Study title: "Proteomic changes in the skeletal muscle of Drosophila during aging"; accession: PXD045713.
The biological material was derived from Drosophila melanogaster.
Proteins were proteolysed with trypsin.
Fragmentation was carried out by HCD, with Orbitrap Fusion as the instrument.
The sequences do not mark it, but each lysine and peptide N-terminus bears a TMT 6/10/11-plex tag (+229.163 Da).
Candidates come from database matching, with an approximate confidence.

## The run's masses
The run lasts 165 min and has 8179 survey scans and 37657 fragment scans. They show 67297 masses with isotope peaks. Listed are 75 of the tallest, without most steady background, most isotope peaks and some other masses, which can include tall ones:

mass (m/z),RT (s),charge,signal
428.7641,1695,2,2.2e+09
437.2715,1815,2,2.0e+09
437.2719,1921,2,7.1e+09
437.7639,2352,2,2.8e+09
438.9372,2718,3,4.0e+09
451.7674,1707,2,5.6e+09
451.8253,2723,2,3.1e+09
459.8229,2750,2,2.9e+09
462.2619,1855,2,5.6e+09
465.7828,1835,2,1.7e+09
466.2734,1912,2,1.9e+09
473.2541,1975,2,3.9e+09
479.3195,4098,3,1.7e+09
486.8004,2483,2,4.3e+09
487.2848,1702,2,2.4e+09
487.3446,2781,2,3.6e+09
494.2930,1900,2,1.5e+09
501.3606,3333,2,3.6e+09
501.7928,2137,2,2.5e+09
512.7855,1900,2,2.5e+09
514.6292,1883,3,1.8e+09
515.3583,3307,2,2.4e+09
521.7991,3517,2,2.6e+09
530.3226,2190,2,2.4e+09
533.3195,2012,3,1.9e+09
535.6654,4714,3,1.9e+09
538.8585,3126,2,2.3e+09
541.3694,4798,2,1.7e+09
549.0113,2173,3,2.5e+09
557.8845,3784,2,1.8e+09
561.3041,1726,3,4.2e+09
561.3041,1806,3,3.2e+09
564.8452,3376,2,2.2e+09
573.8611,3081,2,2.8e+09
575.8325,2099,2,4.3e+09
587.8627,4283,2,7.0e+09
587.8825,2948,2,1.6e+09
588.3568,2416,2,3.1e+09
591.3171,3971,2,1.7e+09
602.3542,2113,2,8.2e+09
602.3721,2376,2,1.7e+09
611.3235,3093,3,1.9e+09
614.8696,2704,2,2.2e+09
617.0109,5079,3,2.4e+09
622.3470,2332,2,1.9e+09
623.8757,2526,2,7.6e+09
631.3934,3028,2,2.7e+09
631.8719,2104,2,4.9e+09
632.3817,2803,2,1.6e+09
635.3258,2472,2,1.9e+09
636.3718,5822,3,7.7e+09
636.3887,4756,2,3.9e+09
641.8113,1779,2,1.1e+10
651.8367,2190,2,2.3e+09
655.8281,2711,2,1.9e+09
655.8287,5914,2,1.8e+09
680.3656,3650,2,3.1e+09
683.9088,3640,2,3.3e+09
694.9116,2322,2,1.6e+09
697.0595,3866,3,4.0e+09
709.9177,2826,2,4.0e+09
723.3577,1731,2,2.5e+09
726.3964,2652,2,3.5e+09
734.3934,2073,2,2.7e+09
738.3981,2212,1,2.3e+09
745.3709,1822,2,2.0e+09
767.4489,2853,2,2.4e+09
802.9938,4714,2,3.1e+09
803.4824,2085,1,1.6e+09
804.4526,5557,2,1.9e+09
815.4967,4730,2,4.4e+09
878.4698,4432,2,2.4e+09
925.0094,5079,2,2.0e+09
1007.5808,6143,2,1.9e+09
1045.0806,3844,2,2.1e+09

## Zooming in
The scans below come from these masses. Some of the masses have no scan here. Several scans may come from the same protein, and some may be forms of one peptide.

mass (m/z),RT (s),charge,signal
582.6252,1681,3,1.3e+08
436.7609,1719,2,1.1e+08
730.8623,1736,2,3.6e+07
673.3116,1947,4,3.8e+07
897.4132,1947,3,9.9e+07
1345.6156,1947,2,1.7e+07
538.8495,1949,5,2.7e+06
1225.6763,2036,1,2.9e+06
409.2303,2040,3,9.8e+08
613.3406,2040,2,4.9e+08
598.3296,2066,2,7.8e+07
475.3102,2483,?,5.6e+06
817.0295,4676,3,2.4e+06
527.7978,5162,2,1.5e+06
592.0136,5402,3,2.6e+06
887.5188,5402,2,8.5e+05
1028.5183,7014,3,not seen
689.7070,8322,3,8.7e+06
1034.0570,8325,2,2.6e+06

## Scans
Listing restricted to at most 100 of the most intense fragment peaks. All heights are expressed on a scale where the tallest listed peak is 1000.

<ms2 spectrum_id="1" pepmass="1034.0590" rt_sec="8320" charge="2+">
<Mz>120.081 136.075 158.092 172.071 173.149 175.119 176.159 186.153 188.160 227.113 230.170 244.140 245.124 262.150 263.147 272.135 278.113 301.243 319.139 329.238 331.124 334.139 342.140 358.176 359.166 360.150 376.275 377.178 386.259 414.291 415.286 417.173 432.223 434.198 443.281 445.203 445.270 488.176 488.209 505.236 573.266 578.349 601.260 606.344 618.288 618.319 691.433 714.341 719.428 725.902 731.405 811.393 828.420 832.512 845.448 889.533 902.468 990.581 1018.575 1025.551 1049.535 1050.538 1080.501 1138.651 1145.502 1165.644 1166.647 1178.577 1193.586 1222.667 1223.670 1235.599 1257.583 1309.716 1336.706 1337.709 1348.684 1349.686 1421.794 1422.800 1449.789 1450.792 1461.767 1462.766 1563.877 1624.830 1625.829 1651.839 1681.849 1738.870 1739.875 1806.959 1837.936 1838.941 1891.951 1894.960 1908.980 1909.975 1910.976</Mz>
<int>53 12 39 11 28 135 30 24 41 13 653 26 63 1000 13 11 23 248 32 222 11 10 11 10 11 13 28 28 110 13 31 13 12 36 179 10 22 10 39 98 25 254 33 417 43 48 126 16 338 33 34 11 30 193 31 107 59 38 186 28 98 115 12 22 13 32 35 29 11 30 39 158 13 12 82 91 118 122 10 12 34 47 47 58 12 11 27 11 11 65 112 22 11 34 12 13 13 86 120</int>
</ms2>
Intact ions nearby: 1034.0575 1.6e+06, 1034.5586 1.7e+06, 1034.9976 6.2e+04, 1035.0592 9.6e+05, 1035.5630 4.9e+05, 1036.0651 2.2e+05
Candidate: VGGYILGEFGNLIAGDSR (0.99)
Ion assignments: y2 (262.150); cleaved tag (230.170); b4 (606.344); b5 (719.428); a4 (578.349); a1 (301.243); b1 (329.238); b6 (832.512); b8 (1018.575); b3 (443.281); y12 (1235.599); y1 (175.119); a5 (691.433); y13 isotope (1349.686); y13 (1348.684); y10 isotope (1050.538); y17 isotope (1739.875); b2 (386.259); b7 (889.533); y5 (505.236); y10 (1049.535); b11 isotope (1337.709); b11 (1336.706); y17 (1738.870); y2-NH3 (245.124); y9 (902.468); y14 isotope (1462.766); imm. F (120.081); y6 (618.319); b12 isotope (1450.792); y14 (1461.767); y1-NH3 (158.092); y5-NH3 (488.209); b10 isotope (1223.670); a8 (990.581); y4 (434.198); b9 isotope (1166.647); b12 (1449.789); y7 (731.405); int(FGN) (319.139); b9 (1165.644); y8 (845.448); a3 (415.286); y8-NH3 (828.420); b10 (1222.667); y11 (1178.577); precursor-NH3 2+ (1025.551); y3 (377.178); y2-H2O (244.140); int(GGY) (278.113); y3-NH3 (360.150); y4-NH3 (417.173); imm. Y (136.075); int(FGNL) (432.223); a12 isotope (1422.800); int(AGDS) (331.124); y3-H2O (359.166); y16 (1681.849); y15 (1624.830); int(GN) (172.071); a12 (1421.794); int(GEF) (334.139)

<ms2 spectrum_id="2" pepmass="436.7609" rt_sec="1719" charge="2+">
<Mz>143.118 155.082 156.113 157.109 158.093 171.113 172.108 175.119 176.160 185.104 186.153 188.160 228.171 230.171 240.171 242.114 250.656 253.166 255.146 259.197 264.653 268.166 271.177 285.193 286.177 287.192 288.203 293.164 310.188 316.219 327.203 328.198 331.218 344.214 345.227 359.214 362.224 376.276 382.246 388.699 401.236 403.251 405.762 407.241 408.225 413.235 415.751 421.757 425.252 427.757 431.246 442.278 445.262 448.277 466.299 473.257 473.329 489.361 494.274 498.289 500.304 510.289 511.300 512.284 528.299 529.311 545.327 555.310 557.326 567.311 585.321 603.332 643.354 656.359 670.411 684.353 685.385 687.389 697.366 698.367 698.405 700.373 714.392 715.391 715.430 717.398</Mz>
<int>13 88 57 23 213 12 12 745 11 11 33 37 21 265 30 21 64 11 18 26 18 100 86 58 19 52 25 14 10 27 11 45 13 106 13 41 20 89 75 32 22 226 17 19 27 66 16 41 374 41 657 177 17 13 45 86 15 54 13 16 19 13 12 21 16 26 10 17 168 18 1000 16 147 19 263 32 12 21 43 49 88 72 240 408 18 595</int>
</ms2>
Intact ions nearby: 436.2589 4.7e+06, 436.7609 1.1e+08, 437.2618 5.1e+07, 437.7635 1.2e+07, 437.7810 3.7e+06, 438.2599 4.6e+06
Candidate: GGSPGLR (0.99)
Ion assignments: b5 (585.321); y1 (175.119); b3 (431.246); y4-NH3 (425.252); cleaved tag (230.171); a6 (670.411); a3 (403.251); y1-NH3 (158.093); y4 (442.278); a5 (557.326); b2 (344.214); int(PGL) (268.166); b6 (698.405); int(PG) (155.082); y2-NH3 (271.177); b3-H2O (413.235); b1 (287.192); y3-NH3 (328.198); precursor-H2O 2+ (427.757); a2 (316.219); a1 (259.197); y5 (529.311); y2 (288.203); y1-H2O (157.109); y5-NH3 (512.284); int(GSP) (242.114); a4 (500.304); b5-H2O (567.311); b4 (528.299); y3 (345.227); b4-H2O (510.289); int(GL-CO) (143.118); int(GL) (171.113); y5-H2O (511.300)

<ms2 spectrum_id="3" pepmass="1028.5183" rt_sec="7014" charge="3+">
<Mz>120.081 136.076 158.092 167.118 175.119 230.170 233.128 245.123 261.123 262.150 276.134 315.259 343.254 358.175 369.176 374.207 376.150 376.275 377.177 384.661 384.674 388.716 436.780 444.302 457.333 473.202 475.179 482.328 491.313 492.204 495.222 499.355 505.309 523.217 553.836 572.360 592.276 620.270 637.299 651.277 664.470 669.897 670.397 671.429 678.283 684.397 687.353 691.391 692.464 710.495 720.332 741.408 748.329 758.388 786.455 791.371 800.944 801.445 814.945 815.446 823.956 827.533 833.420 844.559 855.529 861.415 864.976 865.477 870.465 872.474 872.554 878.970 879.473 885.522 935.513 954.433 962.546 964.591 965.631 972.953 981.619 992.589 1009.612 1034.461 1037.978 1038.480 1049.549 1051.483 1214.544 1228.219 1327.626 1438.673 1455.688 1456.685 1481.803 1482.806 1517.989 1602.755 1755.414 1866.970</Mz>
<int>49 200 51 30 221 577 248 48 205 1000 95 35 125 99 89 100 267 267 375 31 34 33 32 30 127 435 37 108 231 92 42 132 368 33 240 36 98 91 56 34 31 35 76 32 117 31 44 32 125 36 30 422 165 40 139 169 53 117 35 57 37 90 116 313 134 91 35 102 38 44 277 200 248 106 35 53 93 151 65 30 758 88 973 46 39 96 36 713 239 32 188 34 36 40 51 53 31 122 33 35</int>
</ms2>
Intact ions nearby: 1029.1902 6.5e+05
Candidate: LRPLYHPPYDFQLYPYLWDDSR (0.90)
Ion assignments: y2 (262.150); b6 (1009.612); a6 (981.619); y8 (1051.483); cleaved tag (230.170); int(PPYD) (473.202); b10 2+ (741.408); y3 (377.177); b6 2+ (505.309); a5 (844.559); b5 (872.554); int(PYD) (376.150); int(PY-CO) (233.128); b12 2+ isotope (879.473); b7 2+ (553.836); y9 (1214.544); y1 (175.119); int(PY) (261.123); imm. Y (136.076); b12 2+ (878.970); y10 (1327.626); y6 (791.371); int(PPYDFQ) (748.329); b5-NH3 (855.529); b2 (499.355); b4-NH3 (692.464); b1 (343.254); y12 (1602.755); y5 (678.283); b2-NH3 (482.328); int(PLY) (374.207); int(PPY) (358.175); int(FQ) (276.134); y4 (492.204); int(PPYDF) (620.270); b6-NH3 (992.589); b11 2+ isotope (815.446); b10 isotope (1482.806); y7 (954.433); b10 (1481.803); y1-NH3 (158.092); imm. F (120.081); y2-NH3 (245.123); y8-NH3 (1034.461); y11 isotope (1456.685); y16 2+ (1037.978); b12-NH3 2+ (870.465); y4-NH3 (475.179); y11 (1455.688); b13 2+ (935.513); b11 2+ (814.945); a1 (315.259); y11-NH3 (1438.673); int(PYDFQ) (651.277); int(PYDF) (523.217); b5 2+ (436.780)

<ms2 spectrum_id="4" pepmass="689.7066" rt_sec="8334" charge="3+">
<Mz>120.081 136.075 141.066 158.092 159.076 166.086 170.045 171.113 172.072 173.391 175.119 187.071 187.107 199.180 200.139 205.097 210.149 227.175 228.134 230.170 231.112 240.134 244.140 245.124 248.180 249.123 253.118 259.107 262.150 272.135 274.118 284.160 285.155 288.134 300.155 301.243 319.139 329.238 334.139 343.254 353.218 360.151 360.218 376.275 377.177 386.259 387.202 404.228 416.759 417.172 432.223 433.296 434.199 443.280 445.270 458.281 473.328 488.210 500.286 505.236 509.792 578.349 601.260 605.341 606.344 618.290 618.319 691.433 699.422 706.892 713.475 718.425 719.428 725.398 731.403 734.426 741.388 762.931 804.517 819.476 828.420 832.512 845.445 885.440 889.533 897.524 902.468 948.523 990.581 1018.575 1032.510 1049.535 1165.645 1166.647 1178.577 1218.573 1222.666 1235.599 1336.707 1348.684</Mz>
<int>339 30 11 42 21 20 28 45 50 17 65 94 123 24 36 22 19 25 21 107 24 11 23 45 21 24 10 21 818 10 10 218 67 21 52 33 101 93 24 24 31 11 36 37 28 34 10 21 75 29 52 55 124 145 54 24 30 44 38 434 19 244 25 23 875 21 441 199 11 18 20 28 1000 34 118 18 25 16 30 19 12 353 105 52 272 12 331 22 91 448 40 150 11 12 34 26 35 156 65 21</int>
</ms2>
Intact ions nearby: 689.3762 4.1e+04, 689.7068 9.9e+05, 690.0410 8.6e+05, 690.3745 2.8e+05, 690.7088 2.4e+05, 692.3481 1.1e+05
Same neutral mass as scan 1, in a different charge state and at about the same time. Recurring here: that scan's y6, y7, y8, y9, y10, y11, y12 and y13.
Candidate: VGGYILGEFGNLIAGDSR (0.99)
Ion assignments: b5 (719.428); b4 (606.344); y2 (262.150); b8 (1018.575); y6 (618.319); y5 (505.236); b6 (832.512); imm. F (120.081); y9 (902.468); b7 (889.533); a4 (578.349); a5 (691.433); y12 (1235.599); y10 (1049.535); b3 (443.280); y4 (434.199); y7 (731.403); cleaved tag (230.170); y8 (845.445); int(FGN) (319.139); int(GE) (187.071); b1 (329.238); a8 (990.581); int(GNL) (285.155); y1 (175.119); b11 (1336.707); int(FGNL) (432.223); y9-NH3 (885.440); int(LGE) (300.155); int(GN) (172.072); y2-NH3 (245.124); int(LG) (171.113); y5-NH3 (488.210); y1-NH3 (158.092); y10-NH3 (1032.510); int(NL-CO) (200.139); b10 (1222.666); b2 (386.259); y11 (1178.577); a1 (301.243); imm. Y (136.075); a6 (804.517); y4-NH3 (417.172); y3 (377.177); y12-NH3 (1218.573); int(IL) (227.175); int(IL-CO) (199.180); int(GEF) (334.139); y2-H2O (244.140); int(FG) (205.097); int(NL) (228.134); y13 (1348.684); int(GE-CO) (159.076); b9 isotope (1166.647); y8-NH3 (828.420); y3-NH3 (360.151); b9 (1165.645)

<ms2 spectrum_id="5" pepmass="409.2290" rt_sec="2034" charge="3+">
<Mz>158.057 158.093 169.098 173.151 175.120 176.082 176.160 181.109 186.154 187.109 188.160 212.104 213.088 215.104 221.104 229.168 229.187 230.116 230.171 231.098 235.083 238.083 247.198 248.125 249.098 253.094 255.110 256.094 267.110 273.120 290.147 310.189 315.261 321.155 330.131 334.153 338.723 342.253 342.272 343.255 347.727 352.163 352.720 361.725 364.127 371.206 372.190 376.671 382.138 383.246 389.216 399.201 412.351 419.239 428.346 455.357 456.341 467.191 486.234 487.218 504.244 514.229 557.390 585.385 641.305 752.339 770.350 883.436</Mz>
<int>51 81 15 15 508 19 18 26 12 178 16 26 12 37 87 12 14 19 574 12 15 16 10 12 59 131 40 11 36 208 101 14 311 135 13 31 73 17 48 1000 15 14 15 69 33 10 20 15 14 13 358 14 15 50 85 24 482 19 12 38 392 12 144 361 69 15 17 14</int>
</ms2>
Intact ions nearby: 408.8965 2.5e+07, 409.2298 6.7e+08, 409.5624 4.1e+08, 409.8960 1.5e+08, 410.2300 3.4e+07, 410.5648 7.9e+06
Candidate: LLEHDVDR (0.99)
Ion assignments: b1 (343.255); cleaved tag (230.171); y1 (175.120); b2 (456.341); y4 (504.244); b3 (585.385); y3 (389.216); a1 (315.261); y2-NH3 (273.120); int(DV-CO) (187.109); a3 (557.390); y5 2+ (321.155); int(HD) (253.094); y2 (290.147); a2 (428.346); y1-NH3 (158.093); b4 2+ (361.725); y5 (641.305); int(EH-H2O) (249.098); b5 2+ (419.239); y4-NH3 (487.218); int(DV) (215.104); int(EH) (267.110); int(EHD-H2O) (364.127); y3-NH3 (372.190); int(HDVD) (467.191); y6 (770.350); y6-H2O 2+ (376.671); b4-H2O 2+ (352.720); y6-H2O (752.339); y7 (883.436); int(HDV) (352.163); int(EHD) (382.138); int(DVD) (330.131); y4-H2O (486.234); y3-H2O (371.206)

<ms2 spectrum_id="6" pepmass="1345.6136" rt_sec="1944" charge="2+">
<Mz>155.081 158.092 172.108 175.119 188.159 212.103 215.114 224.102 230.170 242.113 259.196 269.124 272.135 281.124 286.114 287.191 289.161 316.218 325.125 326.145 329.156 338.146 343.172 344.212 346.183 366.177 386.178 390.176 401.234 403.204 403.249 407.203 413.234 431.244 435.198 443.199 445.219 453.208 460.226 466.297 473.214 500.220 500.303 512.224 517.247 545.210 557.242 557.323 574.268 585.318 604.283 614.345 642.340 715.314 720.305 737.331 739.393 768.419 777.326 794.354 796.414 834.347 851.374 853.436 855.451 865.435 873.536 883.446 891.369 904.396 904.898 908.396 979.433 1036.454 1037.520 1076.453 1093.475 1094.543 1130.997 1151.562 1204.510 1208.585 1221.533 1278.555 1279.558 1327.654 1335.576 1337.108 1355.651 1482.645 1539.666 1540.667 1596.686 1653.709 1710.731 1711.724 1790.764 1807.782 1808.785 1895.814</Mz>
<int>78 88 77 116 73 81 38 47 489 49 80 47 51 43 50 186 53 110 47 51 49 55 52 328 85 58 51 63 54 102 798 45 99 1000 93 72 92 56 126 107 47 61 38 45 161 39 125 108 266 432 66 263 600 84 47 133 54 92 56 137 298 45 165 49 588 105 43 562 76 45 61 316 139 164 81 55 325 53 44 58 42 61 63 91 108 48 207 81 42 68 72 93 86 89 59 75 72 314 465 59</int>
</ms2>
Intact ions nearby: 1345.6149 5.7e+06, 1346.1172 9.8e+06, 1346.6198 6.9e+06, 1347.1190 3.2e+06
Candidate: GGSPGGPGSPGGGGFGGQGGAGGGYGGGGGGGR (0.99)
Ion assignments: b3 (431.244); a3 (403.249); b6 (642.340); a9 (855.451); b9 (883.446); cleaved tag (230.170); y24 isotope (1808.785); b5 (585.318); b2 (344.212); y15 (1093.475); y12 (908.396); y24 (1807.782); b8 (796.414); y8 (574.268); a6 (614.345); y18 (1335.576); b1 (287.191); y11 (851.374); y14 (1036.454); y7 (517.247); y13 (979.433); y10 (794.354); y9 (737.331); y6 (460.226); y8-NH3 (557.242); y1 (175.119); a2 (316.218); y17 isotope (1279.558); a5 (557.323); b9-H2O (865.435); y5 (403.204); b3-H2O (413.234); y20 isotope (1540.667); a8 (768.419); y17 (1278.555); y22 (1653.709); y1-NH3 (158.092); y21 (1596.686); y4 (346.183); int(PGG) (212.103); b11 (1037.520); precursor-NH3 2+ (1337.108); a1 (259.196); int(PG) (155.081); y12-NH3 (891.369); y23 isotope (1711.724); y24-NH3 (1790.764); y6-NH3 (443.199); y20 (1539.666); y19 (1482.645); y16 (1221.533); int(FGGQ) (390.176); b14 (1208.585); y24 2+ isotope (904.898); y7-NH3 (500.220); y23 (1710.731); b13 (1151.562); int(PGGPG) (366.177); y10-NH3 (777.326); int(PGGPGS) (453.208); y15-NH3 (1076.453); b7 (739.393); y3 (289.161); b12 (1094.543); y5-NH3 (386.178); y3-NH3 (272.135); int(PGGGG) (326.145); int(GSP) (242.113); y4-NH3 (329.156); a15 (1327.654); int(PGGGGF) (473.214); int(GGPG) (269.124); y9-NH3 (720.305); int(GSP-H2O) (224.102); y11-NH3 (834.347); y24 2+ (904.396); y16-NH3 (1204.510); b15 (1355.651); y2-NH3 (215.114)

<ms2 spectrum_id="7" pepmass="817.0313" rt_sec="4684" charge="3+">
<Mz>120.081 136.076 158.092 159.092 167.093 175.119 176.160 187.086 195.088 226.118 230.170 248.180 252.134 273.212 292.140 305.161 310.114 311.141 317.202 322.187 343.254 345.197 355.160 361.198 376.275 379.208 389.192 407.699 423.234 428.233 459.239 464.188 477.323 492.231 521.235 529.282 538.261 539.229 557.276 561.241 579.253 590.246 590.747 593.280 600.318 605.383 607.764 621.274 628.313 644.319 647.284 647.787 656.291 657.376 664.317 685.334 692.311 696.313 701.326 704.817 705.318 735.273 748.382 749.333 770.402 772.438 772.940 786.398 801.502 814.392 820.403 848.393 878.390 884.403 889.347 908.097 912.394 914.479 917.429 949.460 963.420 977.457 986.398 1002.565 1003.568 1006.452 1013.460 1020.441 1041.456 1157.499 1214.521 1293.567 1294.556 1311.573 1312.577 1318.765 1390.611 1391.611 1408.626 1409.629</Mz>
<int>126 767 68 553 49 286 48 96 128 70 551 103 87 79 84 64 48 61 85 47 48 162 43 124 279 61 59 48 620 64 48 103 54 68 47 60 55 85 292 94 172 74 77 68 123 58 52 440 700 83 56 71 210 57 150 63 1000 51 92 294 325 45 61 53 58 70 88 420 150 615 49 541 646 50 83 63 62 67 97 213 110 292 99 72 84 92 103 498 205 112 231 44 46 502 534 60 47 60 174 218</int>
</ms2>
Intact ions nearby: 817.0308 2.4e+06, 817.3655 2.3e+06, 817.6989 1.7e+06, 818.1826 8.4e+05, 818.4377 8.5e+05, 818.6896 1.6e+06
Candidate: DM(+15.99)EAWYPPGHGDFYDTFR (0.99)
Ion assignments: b4 (692.311); imm. Y (136.076); b4-CH4SO (628.313); b5 (878.390); y3 (423.234); b5-CH4SO (814.392); imm. W (159.092); cleaved tag (230.170); y6 (848.393); y11 isotope (1312.577); y11 (1311.573); y8 (1020.441); b3 (621.274); y12 2+ isotope (705.318); y12 2+ (704.817); b3-CH4SO (557.276); b6-CH4SO (977.457); y1 (175.119); y10 (1214.521); y12 isotope (1409.629); y11 2+ (656.291); b6 (1041.456); y12 (1408.626); y9 2+ (579.253); b1 (345.197); a4 (664.317); int(GH) (195.088); imm. F (120.081); y9 (1157.499); y7 (963.420); int(PGHGD) (464.188); a6 (1013.460); int(PPGHGD) (561.241); y5 (701.326); int(PPG) (252.134); a1 (317.202); int(PGH) (292.140); y11-H2O 2+ isotope (647.787); y1-NH3 (158.092); b2 (492.231); a3 (593.280); b2-CH4SO (428.233); y2-NH3 (305.161); int(FY) (311.141); y12-NH3 (1391.611); int(PPGH) (389.192); y11-H2O 2+ (647.284); y4 (538.261); y10 2+ (607.764); int(GH-CO) (167.093); int(HGD) (310.114); y2 (322.187); y12-H2O (1390.611); y4-NH3 (521.235); y11-NH3 (1294.556); y11-H2O (1293.567)

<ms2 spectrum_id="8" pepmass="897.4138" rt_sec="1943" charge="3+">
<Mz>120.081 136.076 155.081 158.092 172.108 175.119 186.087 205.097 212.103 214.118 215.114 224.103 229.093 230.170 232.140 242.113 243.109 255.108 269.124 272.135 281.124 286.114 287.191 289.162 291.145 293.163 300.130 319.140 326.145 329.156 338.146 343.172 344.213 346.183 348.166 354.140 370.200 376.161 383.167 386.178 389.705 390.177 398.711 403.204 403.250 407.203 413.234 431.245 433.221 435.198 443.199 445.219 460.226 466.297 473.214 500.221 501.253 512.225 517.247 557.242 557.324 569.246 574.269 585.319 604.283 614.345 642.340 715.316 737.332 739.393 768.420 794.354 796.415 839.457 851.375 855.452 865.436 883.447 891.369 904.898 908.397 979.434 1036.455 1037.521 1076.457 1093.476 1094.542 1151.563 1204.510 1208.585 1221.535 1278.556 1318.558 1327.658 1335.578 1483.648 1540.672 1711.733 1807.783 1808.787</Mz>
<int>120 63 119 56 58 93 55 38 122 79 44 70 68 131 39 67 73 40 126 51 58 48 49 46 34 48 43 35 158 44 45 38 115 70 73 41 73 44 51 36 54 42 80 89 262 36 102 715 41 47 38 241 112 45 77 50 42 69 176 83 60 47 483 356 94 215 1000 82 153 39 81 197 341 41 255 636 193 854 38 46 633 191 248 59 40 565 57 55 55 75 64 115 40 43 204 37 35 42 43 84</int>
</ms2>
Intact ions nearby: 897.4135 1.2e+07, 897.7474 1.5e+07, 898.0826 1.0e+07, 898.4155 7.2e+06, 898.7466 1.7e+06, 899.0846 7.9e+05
The same neutral mass as scan 6, in a different charge state and at about the same time. Shared peaks include that scan's y12, y13, y14, y15, y16, y17, y18 and y24.
Candidate: GGSPGGPGSPGGGGFGGQGGAGGGYGGGGGGGR (0.99)
Ion assignments: b6 (642.340); b9 (883.447); b3 (431.245); a9 (855.452); y12 (908.397); y15 (1093.476); y8 (574.269); b5 (585.319); b8 (796.415); a3 (403.250); y11 (851.375); y14 (1036.455); a6 (614.345); y18 (1335.578); y10 (794.354); b9-H2O (865.436); y13 (979.434); y7 (517.247); int(PGGGG) (326.145); y9 (737.332); cleaved tag (230.170); int(GGPG) (269.124); int(PGG) (212.103); imm. F (120.081); int(PG) (155.081); b2 (344.213); y17 (1278.556); y6 (460.226); b3-H2O (413.234); y1 (175.119); y5 (403.204); y24 isotope (1808.787); y8-NH3 (557.242); a8 (768.420); int(PGGGGF) (473.214); b14 (1208.585); int(GGQ) (243.109); y4 (346.183); int(GSP-H2O) (224.103); int(GGGG) (229.093); int(GSP) (242.113); y16 (1221.535); imm. Y (136.076); a5 (557.324); b11 (1037.521); b12 (1094.542); y1-NH3 (158.092); y16-NH3 (1204.510); b13 (1151.563); int(GQ) (186.087); y3-NH3 (272.135); y7-NH3 (500.221); b1 (287.191); y3 (289.162); y2-NH3 (215.114); y4-NH3 (329.156); int(GGQG) (300.130); y24 (1807.783); int(FGGQ) (390.177); y15-NH3 (1076.457); y18-NH3 (1318.558); b7 (739.393); y2 (232.140); int(GF) (205.097); y6-NH3 (443.199); y12-NH3 (891.369); y5-NH3 (386.178); int(GGGF) (319.140)

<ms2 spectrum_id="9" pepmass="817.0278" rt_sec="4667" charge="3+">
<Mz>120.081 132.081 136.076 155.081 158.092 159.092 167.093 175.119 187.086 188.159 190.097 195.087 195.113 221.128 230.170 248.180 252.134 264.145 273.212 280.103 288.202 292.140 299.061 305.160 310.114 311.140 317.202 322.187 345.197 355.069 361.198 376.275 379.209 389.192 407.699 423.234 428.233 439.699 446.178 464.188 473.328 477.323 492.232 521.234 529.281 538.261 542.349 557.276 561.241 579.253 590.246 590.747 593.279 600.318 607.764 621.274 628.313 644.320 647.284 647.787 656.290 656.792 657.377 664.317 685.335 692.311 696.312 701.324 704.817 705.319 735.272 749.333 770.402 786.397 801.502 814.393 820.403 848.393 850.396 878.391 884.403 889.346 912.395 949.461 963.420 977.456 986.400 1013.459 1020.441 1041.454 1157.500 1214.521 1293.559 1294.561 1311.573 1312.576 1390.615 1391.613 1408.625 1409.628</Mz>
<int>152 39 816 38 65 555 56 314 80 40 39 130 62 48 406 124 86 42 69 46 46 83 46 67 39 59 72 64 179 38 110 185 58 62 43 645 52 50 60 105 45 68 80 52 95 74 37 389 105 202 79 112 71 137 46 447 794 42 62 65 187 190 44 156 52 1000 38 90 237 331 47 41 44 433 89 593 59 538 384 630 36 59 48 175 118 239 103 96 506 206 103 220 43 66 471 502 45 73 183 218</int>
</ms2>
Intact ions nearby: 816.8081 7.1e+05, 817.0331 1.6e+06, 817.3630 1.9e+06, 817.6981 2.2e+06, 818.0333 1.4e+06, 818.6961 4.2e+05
Same precursor as scan 7 and at about the same time. The peaks in common include that scan's y9, y9 2+, y10, y10 2+, y11, y11 2+, y12 and y12 2+.
Candidate: DM(+15.99)EAWYPPGHGDFYDTFR (0.99)
Ion assignments: b4 (692.311); imm. Y (136.076); b4-CH4SO (628.313); y3 (423.234); b5 (878.391); b5-CH4SO (814.393); imm. W (159.092); y6 (848.393); y8 (1020.441); y11 isotope (1312.576); y11 (1311.573); b3 (621.274); cleaved tag (230.170); b3-CH4SO (557.276); a5 (850.396); y12 2+ isotope (705.319); y1 (175.119); b6-CH4SO (977.456); y12 2+ (704.817); y10 (1214.521); y12 isotope (1409.628); b6 (1041.454); y9 2+ (579.253); y11 2+ isotope (656.792); y11 2+ (656.290); y12 (1408.625); b1 (345.197); a4 (664.317); imm. F (120.081); int(GH) (195.087); y7 (963.420); int(PPGHGD) (561.241); int(PGHGD) (464.188); y9 (1157.500); a6 (1013.459); y5 (701.324); int(PPG) (252.134); int(PGH) (292.140); b2 (492.232); y4 (538.261); y12-H2O isotope (1391.613); a1 (317.202); a3 (593.279); y2-NH3 (305.160); y11-H2O isotope (1294.561); y11-H2O 2+ isotope (647.787); y1-NH3 (158.092); y2 (322.187); int(PP) (195.113); int(PPGH) (389.192); y11-H2O 2+ (647.284); int(FY) (311.140); int(GH-CO) (167.093); y4-NH3 (521.234); b2-CH4SO (428.233); y10 2+ (607.764); y12-H2O (1390.615); y11-H2O (1293.559); int(HGD) (310.114); int(PG) (155.081)

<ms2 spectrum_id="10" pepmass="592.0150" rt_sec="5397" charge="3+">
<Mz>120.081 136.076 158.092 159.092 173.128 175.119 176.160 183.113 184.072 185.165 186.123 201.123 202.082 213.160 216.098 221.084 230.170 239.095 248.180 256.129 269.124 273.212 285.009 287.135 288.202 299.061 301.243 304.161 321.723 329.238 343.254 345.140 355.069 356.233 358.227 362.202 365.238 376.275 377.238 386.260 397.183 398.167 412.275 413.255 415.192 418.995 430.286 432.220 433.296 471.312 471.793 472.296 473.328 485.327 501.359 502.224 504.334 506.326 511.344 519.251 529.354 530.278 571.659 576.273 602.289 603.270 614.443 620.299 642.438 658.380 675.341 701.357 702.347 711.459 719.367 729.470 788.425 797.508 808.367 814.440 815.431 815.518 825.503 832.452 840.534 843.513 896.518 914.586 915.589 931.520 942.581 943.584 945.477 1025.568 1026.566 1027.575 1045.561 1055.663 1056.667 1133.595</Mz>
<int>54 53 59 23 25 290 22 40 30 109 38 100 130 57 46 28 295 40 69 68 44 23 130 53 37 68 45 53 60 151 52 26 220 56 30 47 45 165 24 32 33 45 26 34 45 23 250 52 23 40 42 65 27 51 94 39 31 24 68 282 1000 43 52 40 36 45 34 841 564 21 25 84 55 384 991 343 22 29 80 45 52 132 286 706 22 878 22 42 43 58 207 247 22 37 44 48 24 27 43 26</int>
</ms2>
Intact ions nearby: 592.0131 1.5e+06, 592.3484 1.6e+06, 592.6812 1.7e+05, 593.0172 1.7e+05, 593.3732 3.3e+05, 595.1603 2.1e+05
Candidate: VTVISNVLVTSQER (0.99)
Ion assignments: b3 (529.354); y6 (719.367); b6 (843.513); y5 (620.299); y7 (832.452); b4 (642.438); b5-H2O (711.459); b5 (729.470); cleaved tag (230.170); y1 (175.119); b6-H2O (825.503); y4 (519.251); b2 (430.286); b7 isotope (943.584); b7 (942.581); b1 (329.238); a6 (815.518); int(SN) (202.082); int(VI-CO) (185.165); int(TV) (201.123); a3 (501.359); y6-H2O (701.357); b3-H2O (511.344); y1-NH3 (158.092); y8 (931.520); int(VI) (213.160); y6-NH3 (702.347); y2-NH3 (287.135); y2 (304.161); y7-NH3 (815.431); y3 (432.220); int(SQ) (216.098); a1 (301.243); y5-NH3 (603.270); y3-NH3 (415.192); y7-H2O (814.440); a7 isotope (915.589); a7 (914.586); int(TV-H2O) (183.113); y4-NH3 (502.224); y5-H2O (602.289); a4 (614.443); int(SN-H2O) (184.072); b8 (1055.663); int(SQE) (345.140); b2-H2O (412.275); int(TV-CO) (173.128); y9 (1045.561)

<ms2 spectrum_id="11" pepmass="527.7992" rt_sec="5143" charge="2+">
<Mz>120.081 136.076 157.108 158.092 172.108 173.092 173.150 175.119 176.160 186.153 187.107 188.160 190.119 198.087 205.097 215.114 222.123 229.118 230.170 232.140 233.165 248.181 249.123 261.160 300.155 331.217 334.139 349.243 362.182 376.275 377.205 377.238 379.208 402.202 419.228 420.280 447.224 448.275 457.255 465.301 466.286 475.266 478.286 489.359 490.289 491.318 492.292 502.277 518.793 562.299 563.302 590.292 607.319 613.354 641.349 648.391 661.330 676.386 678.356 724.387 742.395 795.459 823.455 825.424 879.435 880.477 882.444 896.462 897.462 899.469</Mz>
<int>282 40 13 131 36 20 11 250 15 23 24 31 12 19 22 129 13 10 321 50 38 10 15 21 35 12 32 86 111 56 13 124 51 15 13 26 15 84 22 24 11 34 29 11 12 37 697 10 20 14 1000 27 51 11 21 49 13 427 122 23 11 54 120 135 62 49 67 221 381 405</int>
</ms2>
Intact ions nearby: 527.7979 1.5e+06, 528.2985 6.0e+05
Candidate: FADLFGR (0.99)
Ion assignments: b3 (563.302); y4 (492.292); b4 (676.386); cleaved tag (230.170); imm. F (120.081); y1 (175.119); y1-NH3 (158.092); y2-NH3 (215.114); b1 (377.238); y6 (678.356); b5 (823.455); y3-NH3 (362.182); a1 (349.243); b2 (448.275); a5 (795.459); y3 (379.208); y5 (607.319); y2 (232.140); b6 (880.477); a4 (648.391); int(LF-CO) (233.165); int(ADL) (300.155); y4-NH3 (475.266); y5-NH3 (590.292); a2 (420.280); int(FG) (205.097); int(LF) (261.160); precursor-H2O 2+ (518.793); int(ADLF) (447.224); y6-NH3 (661.330); y1-H2O (157.108); int(DL) (229.118)

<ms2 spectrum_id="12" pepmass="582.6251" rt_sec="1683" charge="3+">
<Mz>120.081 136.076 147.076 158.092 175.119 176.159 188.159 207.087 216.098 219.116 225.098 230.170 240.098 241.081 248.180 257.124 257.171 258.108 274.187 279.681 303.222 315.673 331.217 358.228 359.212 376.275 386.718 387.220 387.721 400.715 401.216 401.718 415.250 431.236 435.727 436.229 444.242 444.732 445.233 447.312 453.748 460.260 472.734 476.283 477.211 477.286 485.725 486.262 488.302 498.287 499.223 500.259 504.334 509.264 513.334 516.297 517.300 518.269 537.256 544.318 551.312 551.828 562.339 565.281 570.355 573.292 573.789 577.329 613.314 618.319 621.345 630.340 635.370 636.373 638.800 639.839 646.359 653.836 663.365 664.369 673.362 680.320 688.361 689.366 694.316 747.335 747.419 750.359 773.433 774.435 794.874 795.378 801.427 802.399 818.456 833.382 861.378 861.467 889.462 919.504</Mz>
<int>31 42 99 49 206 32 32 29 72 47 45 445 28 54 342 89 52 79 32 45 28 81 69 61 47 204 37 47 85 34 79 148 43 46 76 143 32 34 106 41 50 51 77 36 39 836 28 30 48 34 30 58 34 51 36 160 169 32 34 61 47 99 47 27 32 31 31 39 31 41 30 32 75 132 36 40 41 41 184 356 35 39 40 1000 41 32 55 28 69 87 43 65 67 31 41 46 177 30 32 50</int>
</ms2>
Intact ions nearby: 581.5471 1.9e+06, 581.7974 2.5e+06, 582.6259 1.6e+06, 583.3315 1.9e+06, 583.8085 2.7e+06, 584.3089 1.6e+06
Candidate: ERDQADEEGQALR (0.80)
Ion assignments: cleaved tag (230.170); y1 (175.119); b3 2+ (315.673); b6 2+ (472.734); a1 (331.217); y5 (544.318); y1-NH3 (158.092); b1 (359.212); b10 2+ (694.316); y6 (673.362); b2-NH3 (498.287); b7 2+ (537.256); b3 (630.340); y7 (802.399); b3-NH3 (613.314)

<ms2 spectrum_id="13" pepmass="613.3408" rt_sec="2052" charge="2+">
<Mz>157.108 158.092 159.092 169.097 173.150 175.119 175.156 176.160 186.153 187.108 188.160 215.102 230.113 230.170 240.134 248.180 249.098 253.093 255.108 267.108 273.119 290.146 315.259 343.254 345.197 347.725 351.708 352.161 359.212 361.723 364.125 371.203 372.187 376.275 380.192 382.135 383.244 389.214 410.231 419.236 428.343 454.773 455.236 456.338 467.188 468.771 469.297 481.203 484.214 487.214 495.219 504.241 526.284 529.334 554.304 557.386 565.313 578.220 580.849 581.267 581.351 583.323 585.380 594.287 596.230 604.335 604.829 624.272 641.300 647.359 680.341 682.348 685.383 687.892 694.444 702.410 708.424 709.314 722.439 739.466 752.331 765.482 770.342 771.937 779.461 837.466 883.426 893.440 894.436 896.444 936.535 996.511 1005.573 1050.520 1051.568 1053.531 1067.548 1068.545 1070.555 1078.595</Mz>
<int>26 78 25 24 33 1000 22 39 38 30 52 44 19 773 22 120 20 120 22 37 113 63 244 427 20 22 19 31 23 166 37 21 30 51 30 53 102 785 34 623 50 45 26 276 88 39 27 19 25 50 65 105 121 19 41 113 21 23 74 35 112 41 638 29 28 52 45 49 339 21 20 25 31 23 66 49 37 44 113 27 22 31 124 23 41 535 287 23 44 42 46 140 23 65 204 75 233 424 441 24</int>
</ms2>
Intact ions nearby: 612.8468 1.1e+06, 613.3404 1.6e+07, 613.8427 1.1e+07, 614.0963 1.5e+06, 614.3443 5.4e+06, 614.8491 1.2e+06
The same neutral mass as scan 5, in a different charge state and at about the same time. The peaks in common include scan 5's b5 2+, y1, y2, y3, y4, y5, y6 and y7.
Candidate: LLEHDVDR (0.99)
Ion assignments: y1 (175.119); y3 (389.214); cleaved tag (230.170); b3 (585.380); b5 2+ (419.236); b5 (837.466); b1 (343.254); y5 (641.300); y7 (883.426); b2 (456.338); a1 (315.259); b7 (1051.568); b4 2+ (361.723); y6 (770.342); b7 2+ (526.284); int(HD) (253.093); a3 (557.386); b4 (722.439); y2-NH3 (273.119); y4 (504.241); int(HDVD) (467.188); y1-NH3 (158.092); a4 (694.444); int(LEHD) (495.219); y2 (290.146); int(EHD) (382.135); precursor-H2O 2+ (604.335); a2 (428.343); y4-NH3 (487.214); y5-NH3 (624.272); b6 (936.535); precursor-NH3 2+ (604.829); int(DV) (215.102); b6 2+ (468.771); int(EHD-H2O) (364.125); int(EH) (267.108); b5-H2O 2+ (410.231); int(HDV) (352.161); y3-NH3 (372.187); int(DV-CO) (187.108); int(LEH) (380.192); y1-H2O (157.108); y6-H2O (752.331); y3-H2O (371.203); int(EH-H2O) (249.098); int(EHDV) (481.203)

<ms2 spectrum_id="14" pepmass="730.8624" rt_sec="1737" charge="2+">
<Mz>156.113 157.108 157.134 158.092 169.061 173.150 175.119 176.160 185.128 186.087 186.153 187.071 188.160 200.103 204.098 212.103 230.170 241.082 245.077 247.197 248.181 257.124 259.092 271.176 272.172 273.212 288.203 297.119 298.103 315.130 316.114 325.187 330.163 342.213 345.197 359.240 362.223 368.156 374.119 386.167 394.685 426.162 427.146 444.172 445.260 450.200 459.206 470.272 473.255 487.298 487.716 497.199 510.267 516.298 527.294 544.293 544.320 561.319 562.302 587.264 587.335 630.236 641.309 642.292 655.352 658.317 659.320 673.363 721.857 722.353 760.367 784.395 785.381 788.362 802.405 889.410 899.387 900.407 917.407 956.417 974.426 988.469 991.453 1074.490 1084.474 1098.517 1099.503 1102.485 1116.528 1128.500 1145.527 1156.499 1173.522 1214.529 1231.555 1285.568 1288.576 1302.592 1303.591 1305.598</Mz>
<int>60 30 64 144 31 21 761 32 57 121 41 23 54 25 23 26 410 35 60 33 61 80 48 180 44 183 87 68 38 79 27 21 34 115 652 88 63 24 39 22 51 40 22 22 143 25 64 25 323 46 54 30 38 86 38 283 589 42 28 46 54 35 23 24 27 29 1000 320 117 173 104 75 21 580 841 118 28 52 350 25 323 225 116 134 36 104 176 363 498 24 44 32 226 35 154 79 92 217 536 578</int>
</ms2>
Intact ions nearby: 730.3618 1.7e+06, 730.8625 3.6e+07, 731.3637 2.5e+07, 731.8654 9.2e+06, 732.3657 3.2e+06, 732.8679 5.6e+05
Candidate: DQADEEGQALR (0.99)
Ion assignments: b4 (659.320); y7 (802.405); y1 (175.119); b1 (345.197); y5 (544.320); b5 (788.362); y10 (1116.528); cleaved tag (230.170); b8 (1102.485); b6 (917.407); b2 (473.255); b7 (974.426); y6 (673.363); b3 (544.293); b9 (1173.522); y9 (988.469); y2-NH3 (271.176); y10-NH3 (1099.503); precursor-NH3 2+ (722.353); y1-NH3 (158.092); a2 (445.260); a8 (1074.490); int(GQ) (186.087); a6 (889.410); precursor-H2O 2+ (721.857); y3-NH3 (342.213); y10-H2O (1098.517); a5 (760.367); y3 (359.240); y2 (288.203); a3 (516.298); int(GQA) (257.124); int(QAD) (315.130); y7-H2O (784.395); int(AL-CO) (157.134); int(DE) (245.077); int(AL) (185.128); y8-NH3 (900.407); int(EE) (259.092); y4 (487.298); a9 (1145.527); int(DEE) (374.119); y5-NH3 (527.294); int(ADE-H2O) (298.103); b8-H2O (1084.474); int(EE-H2O) (241.082); b9-NH3 (1156.499); y1-H2O (157.108); b6-H2O (899.387); y6-H2O (655.352); int(ADE) (316.114); int(QA) (200.103); b7-H2O (956.417); y4-NH3 (470.272); b4-NH3 (642.292); int(AD) (187.071); b4-H2O (641.309); int(QADE) (444.172); int(EGQA) (386.167); y7-NH3 (785.381)

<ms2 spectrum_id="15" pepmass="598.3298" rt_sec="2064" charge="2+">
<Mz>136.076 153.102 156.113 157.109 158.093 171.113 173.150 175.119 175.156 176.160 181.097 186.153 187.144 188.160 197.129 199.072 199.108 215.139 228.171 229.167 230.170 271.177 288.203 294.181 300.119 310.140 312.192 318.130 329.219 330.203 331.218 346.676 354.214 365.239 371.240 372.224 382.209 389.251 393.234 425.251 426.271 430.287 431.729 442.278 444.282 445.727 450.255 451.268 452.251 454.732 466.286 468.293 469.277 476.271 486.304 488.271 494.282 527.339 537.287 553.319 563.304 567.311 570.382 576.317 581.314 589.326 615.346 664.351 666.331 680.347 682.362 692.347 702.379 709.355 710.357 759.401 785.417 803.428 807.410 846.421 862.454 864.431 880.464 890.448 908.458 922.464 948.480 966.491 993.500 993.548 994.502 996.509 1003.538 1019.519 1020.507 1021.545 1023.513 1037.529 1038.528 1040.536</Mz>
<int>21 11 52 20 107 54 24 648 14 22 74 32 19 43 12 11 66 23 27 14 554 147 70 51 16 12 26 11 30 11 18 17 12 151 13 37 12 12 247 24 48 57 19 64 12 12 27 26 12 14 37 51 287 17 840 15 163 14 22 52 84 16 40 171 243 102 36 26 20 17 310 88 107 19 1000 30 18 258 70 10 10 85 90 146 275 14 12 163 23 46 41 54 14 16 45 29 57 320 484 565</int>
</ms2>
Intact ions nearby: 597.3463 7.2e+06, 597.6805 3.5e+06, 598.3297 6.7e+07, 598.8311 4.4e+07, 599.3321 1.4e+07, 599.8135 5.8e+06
Candidate: YTSEPTLR (0.99)
Ion assignments: b4 (710.357); y4 (486.304); y1 (175.119); cleaved tag (230.170); a4 (682.362); y4-NH3 (469.277); b6 (908.458); y7 (803.428); b1 (393.234); b3 (581.314); b2 (494.282); a1 (365.239); y2-NH3 (271.177); b6-H2O (890.448); y1-NH3 (158.093); y6 (702.379); precursor-H2O 2+ (589.326); a6 (880.464); b4-H2O (692.347); b3-H2O (563.304); int(PT-H2O) (181.097); b5 (807.410); y2 (288.203); int(PT) (199.108); int(PT-CO) (171.113); a3 (553.319); y4-H2O (468.293); int(PTL-H2O) (294.181); a7 (993.548); y3-NH3 (372.224); a2 (466.286); y5 (615.346); b7 (1021.545); int(PTL) (312.192); int(TL) (215.139); imm. Y (136.076); y1-H2O (157.109); int(TL-CO) (187.144); y7-H2O (785.417); b2-H2O (476.271); int(TSE-H2O) (300.119); b7-H2O (1003.538); y3-H2O (371.240); y3 (389.251); int(TL-H2O) (197.129); int(TSE) (318.130)

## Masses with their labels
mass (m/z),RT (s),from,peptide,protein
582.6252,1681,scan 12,ERDQADEEGQALR (uncertain),"Lmpt, if the peptide is right"
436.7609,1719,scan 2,GGSPGLR,Lmpt
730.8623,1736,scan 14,DQADEEGQALR,Lmpt
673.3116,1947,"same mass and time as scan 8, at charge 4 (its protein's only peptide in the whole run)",GGSPGGPGSPGGGGFGGQGGAGGGYGGGGGGGR,Cpr47Ef (rests on one peptide)
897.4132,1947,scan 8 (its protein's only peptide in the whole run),GGSPGGPGSPGGGGFGGQGGAGGGYGGGGGGGR,Cpr47Ef (rests on one peptide)
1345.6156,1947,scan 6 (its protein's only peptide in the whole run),GGSPGGPGSPGGGGFGGQGGAGGGYGGGGGGGR,Cpr47Ef (rests on one peptide)
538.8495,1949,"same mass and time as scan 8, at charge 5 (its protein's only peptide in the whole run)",GGSPGGPGSPGGGGFGGQGGAGGGYGGGGGGGR,Cpr47Ef (rests on one peptide)
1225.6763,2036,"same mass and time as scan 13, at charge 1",LLEHDVDR,Ugp
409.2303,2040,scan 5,LLEHDVDR,Ugp
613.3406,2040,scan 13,LLEHDVDR,Ugp
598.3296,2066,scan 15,YTSEPTLR,Lmpt
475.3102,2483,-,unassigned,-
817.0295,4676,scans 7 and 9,DM(+15.99)EAWYPPGHGDFYDTFR,Ugp
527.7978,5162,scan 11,FADLFGR,Ugp
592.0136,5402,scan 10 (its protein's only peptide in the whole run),VTVISNVLVTSQER,Snapin (rests on one peptide)
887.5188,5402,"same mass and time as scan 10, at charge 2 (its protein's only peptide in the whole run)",VTVISNVLVTSQER,Snapin (rests on one peptide)
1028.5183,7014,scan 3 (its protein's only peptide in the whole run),LRPLYHPPYDFQLYPYLWDDSR,IP01061p (Q9VSX2) (rests on one peptide)
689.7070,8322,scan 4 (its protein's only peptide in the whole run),VGGYILGEFGNLIAGDSR,AP-2alpha (rests on one peptide)
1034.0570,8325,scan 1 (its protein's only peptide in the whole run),VGGYILGEFGNLIAGDSR,AP-2alpha (rests on one peptide)

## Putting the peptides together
- Scans 2, 14 and 15: 3 peptides of Limpet, isoform K (Lmpt, Q7KUQ6). These scans cover residues 277-287, 554-561 and 706-712 of its 2147 residues. Scan 12 may belong here too.
- Scans 5, 7, 9, 11 and 13: 3 peptides of UTP--glucose-1-phosphate uridylyltransferase (Ugp, Q9VSW2). These scans cover residues 34-41, 61-67 and 217-234 of its 513 residues.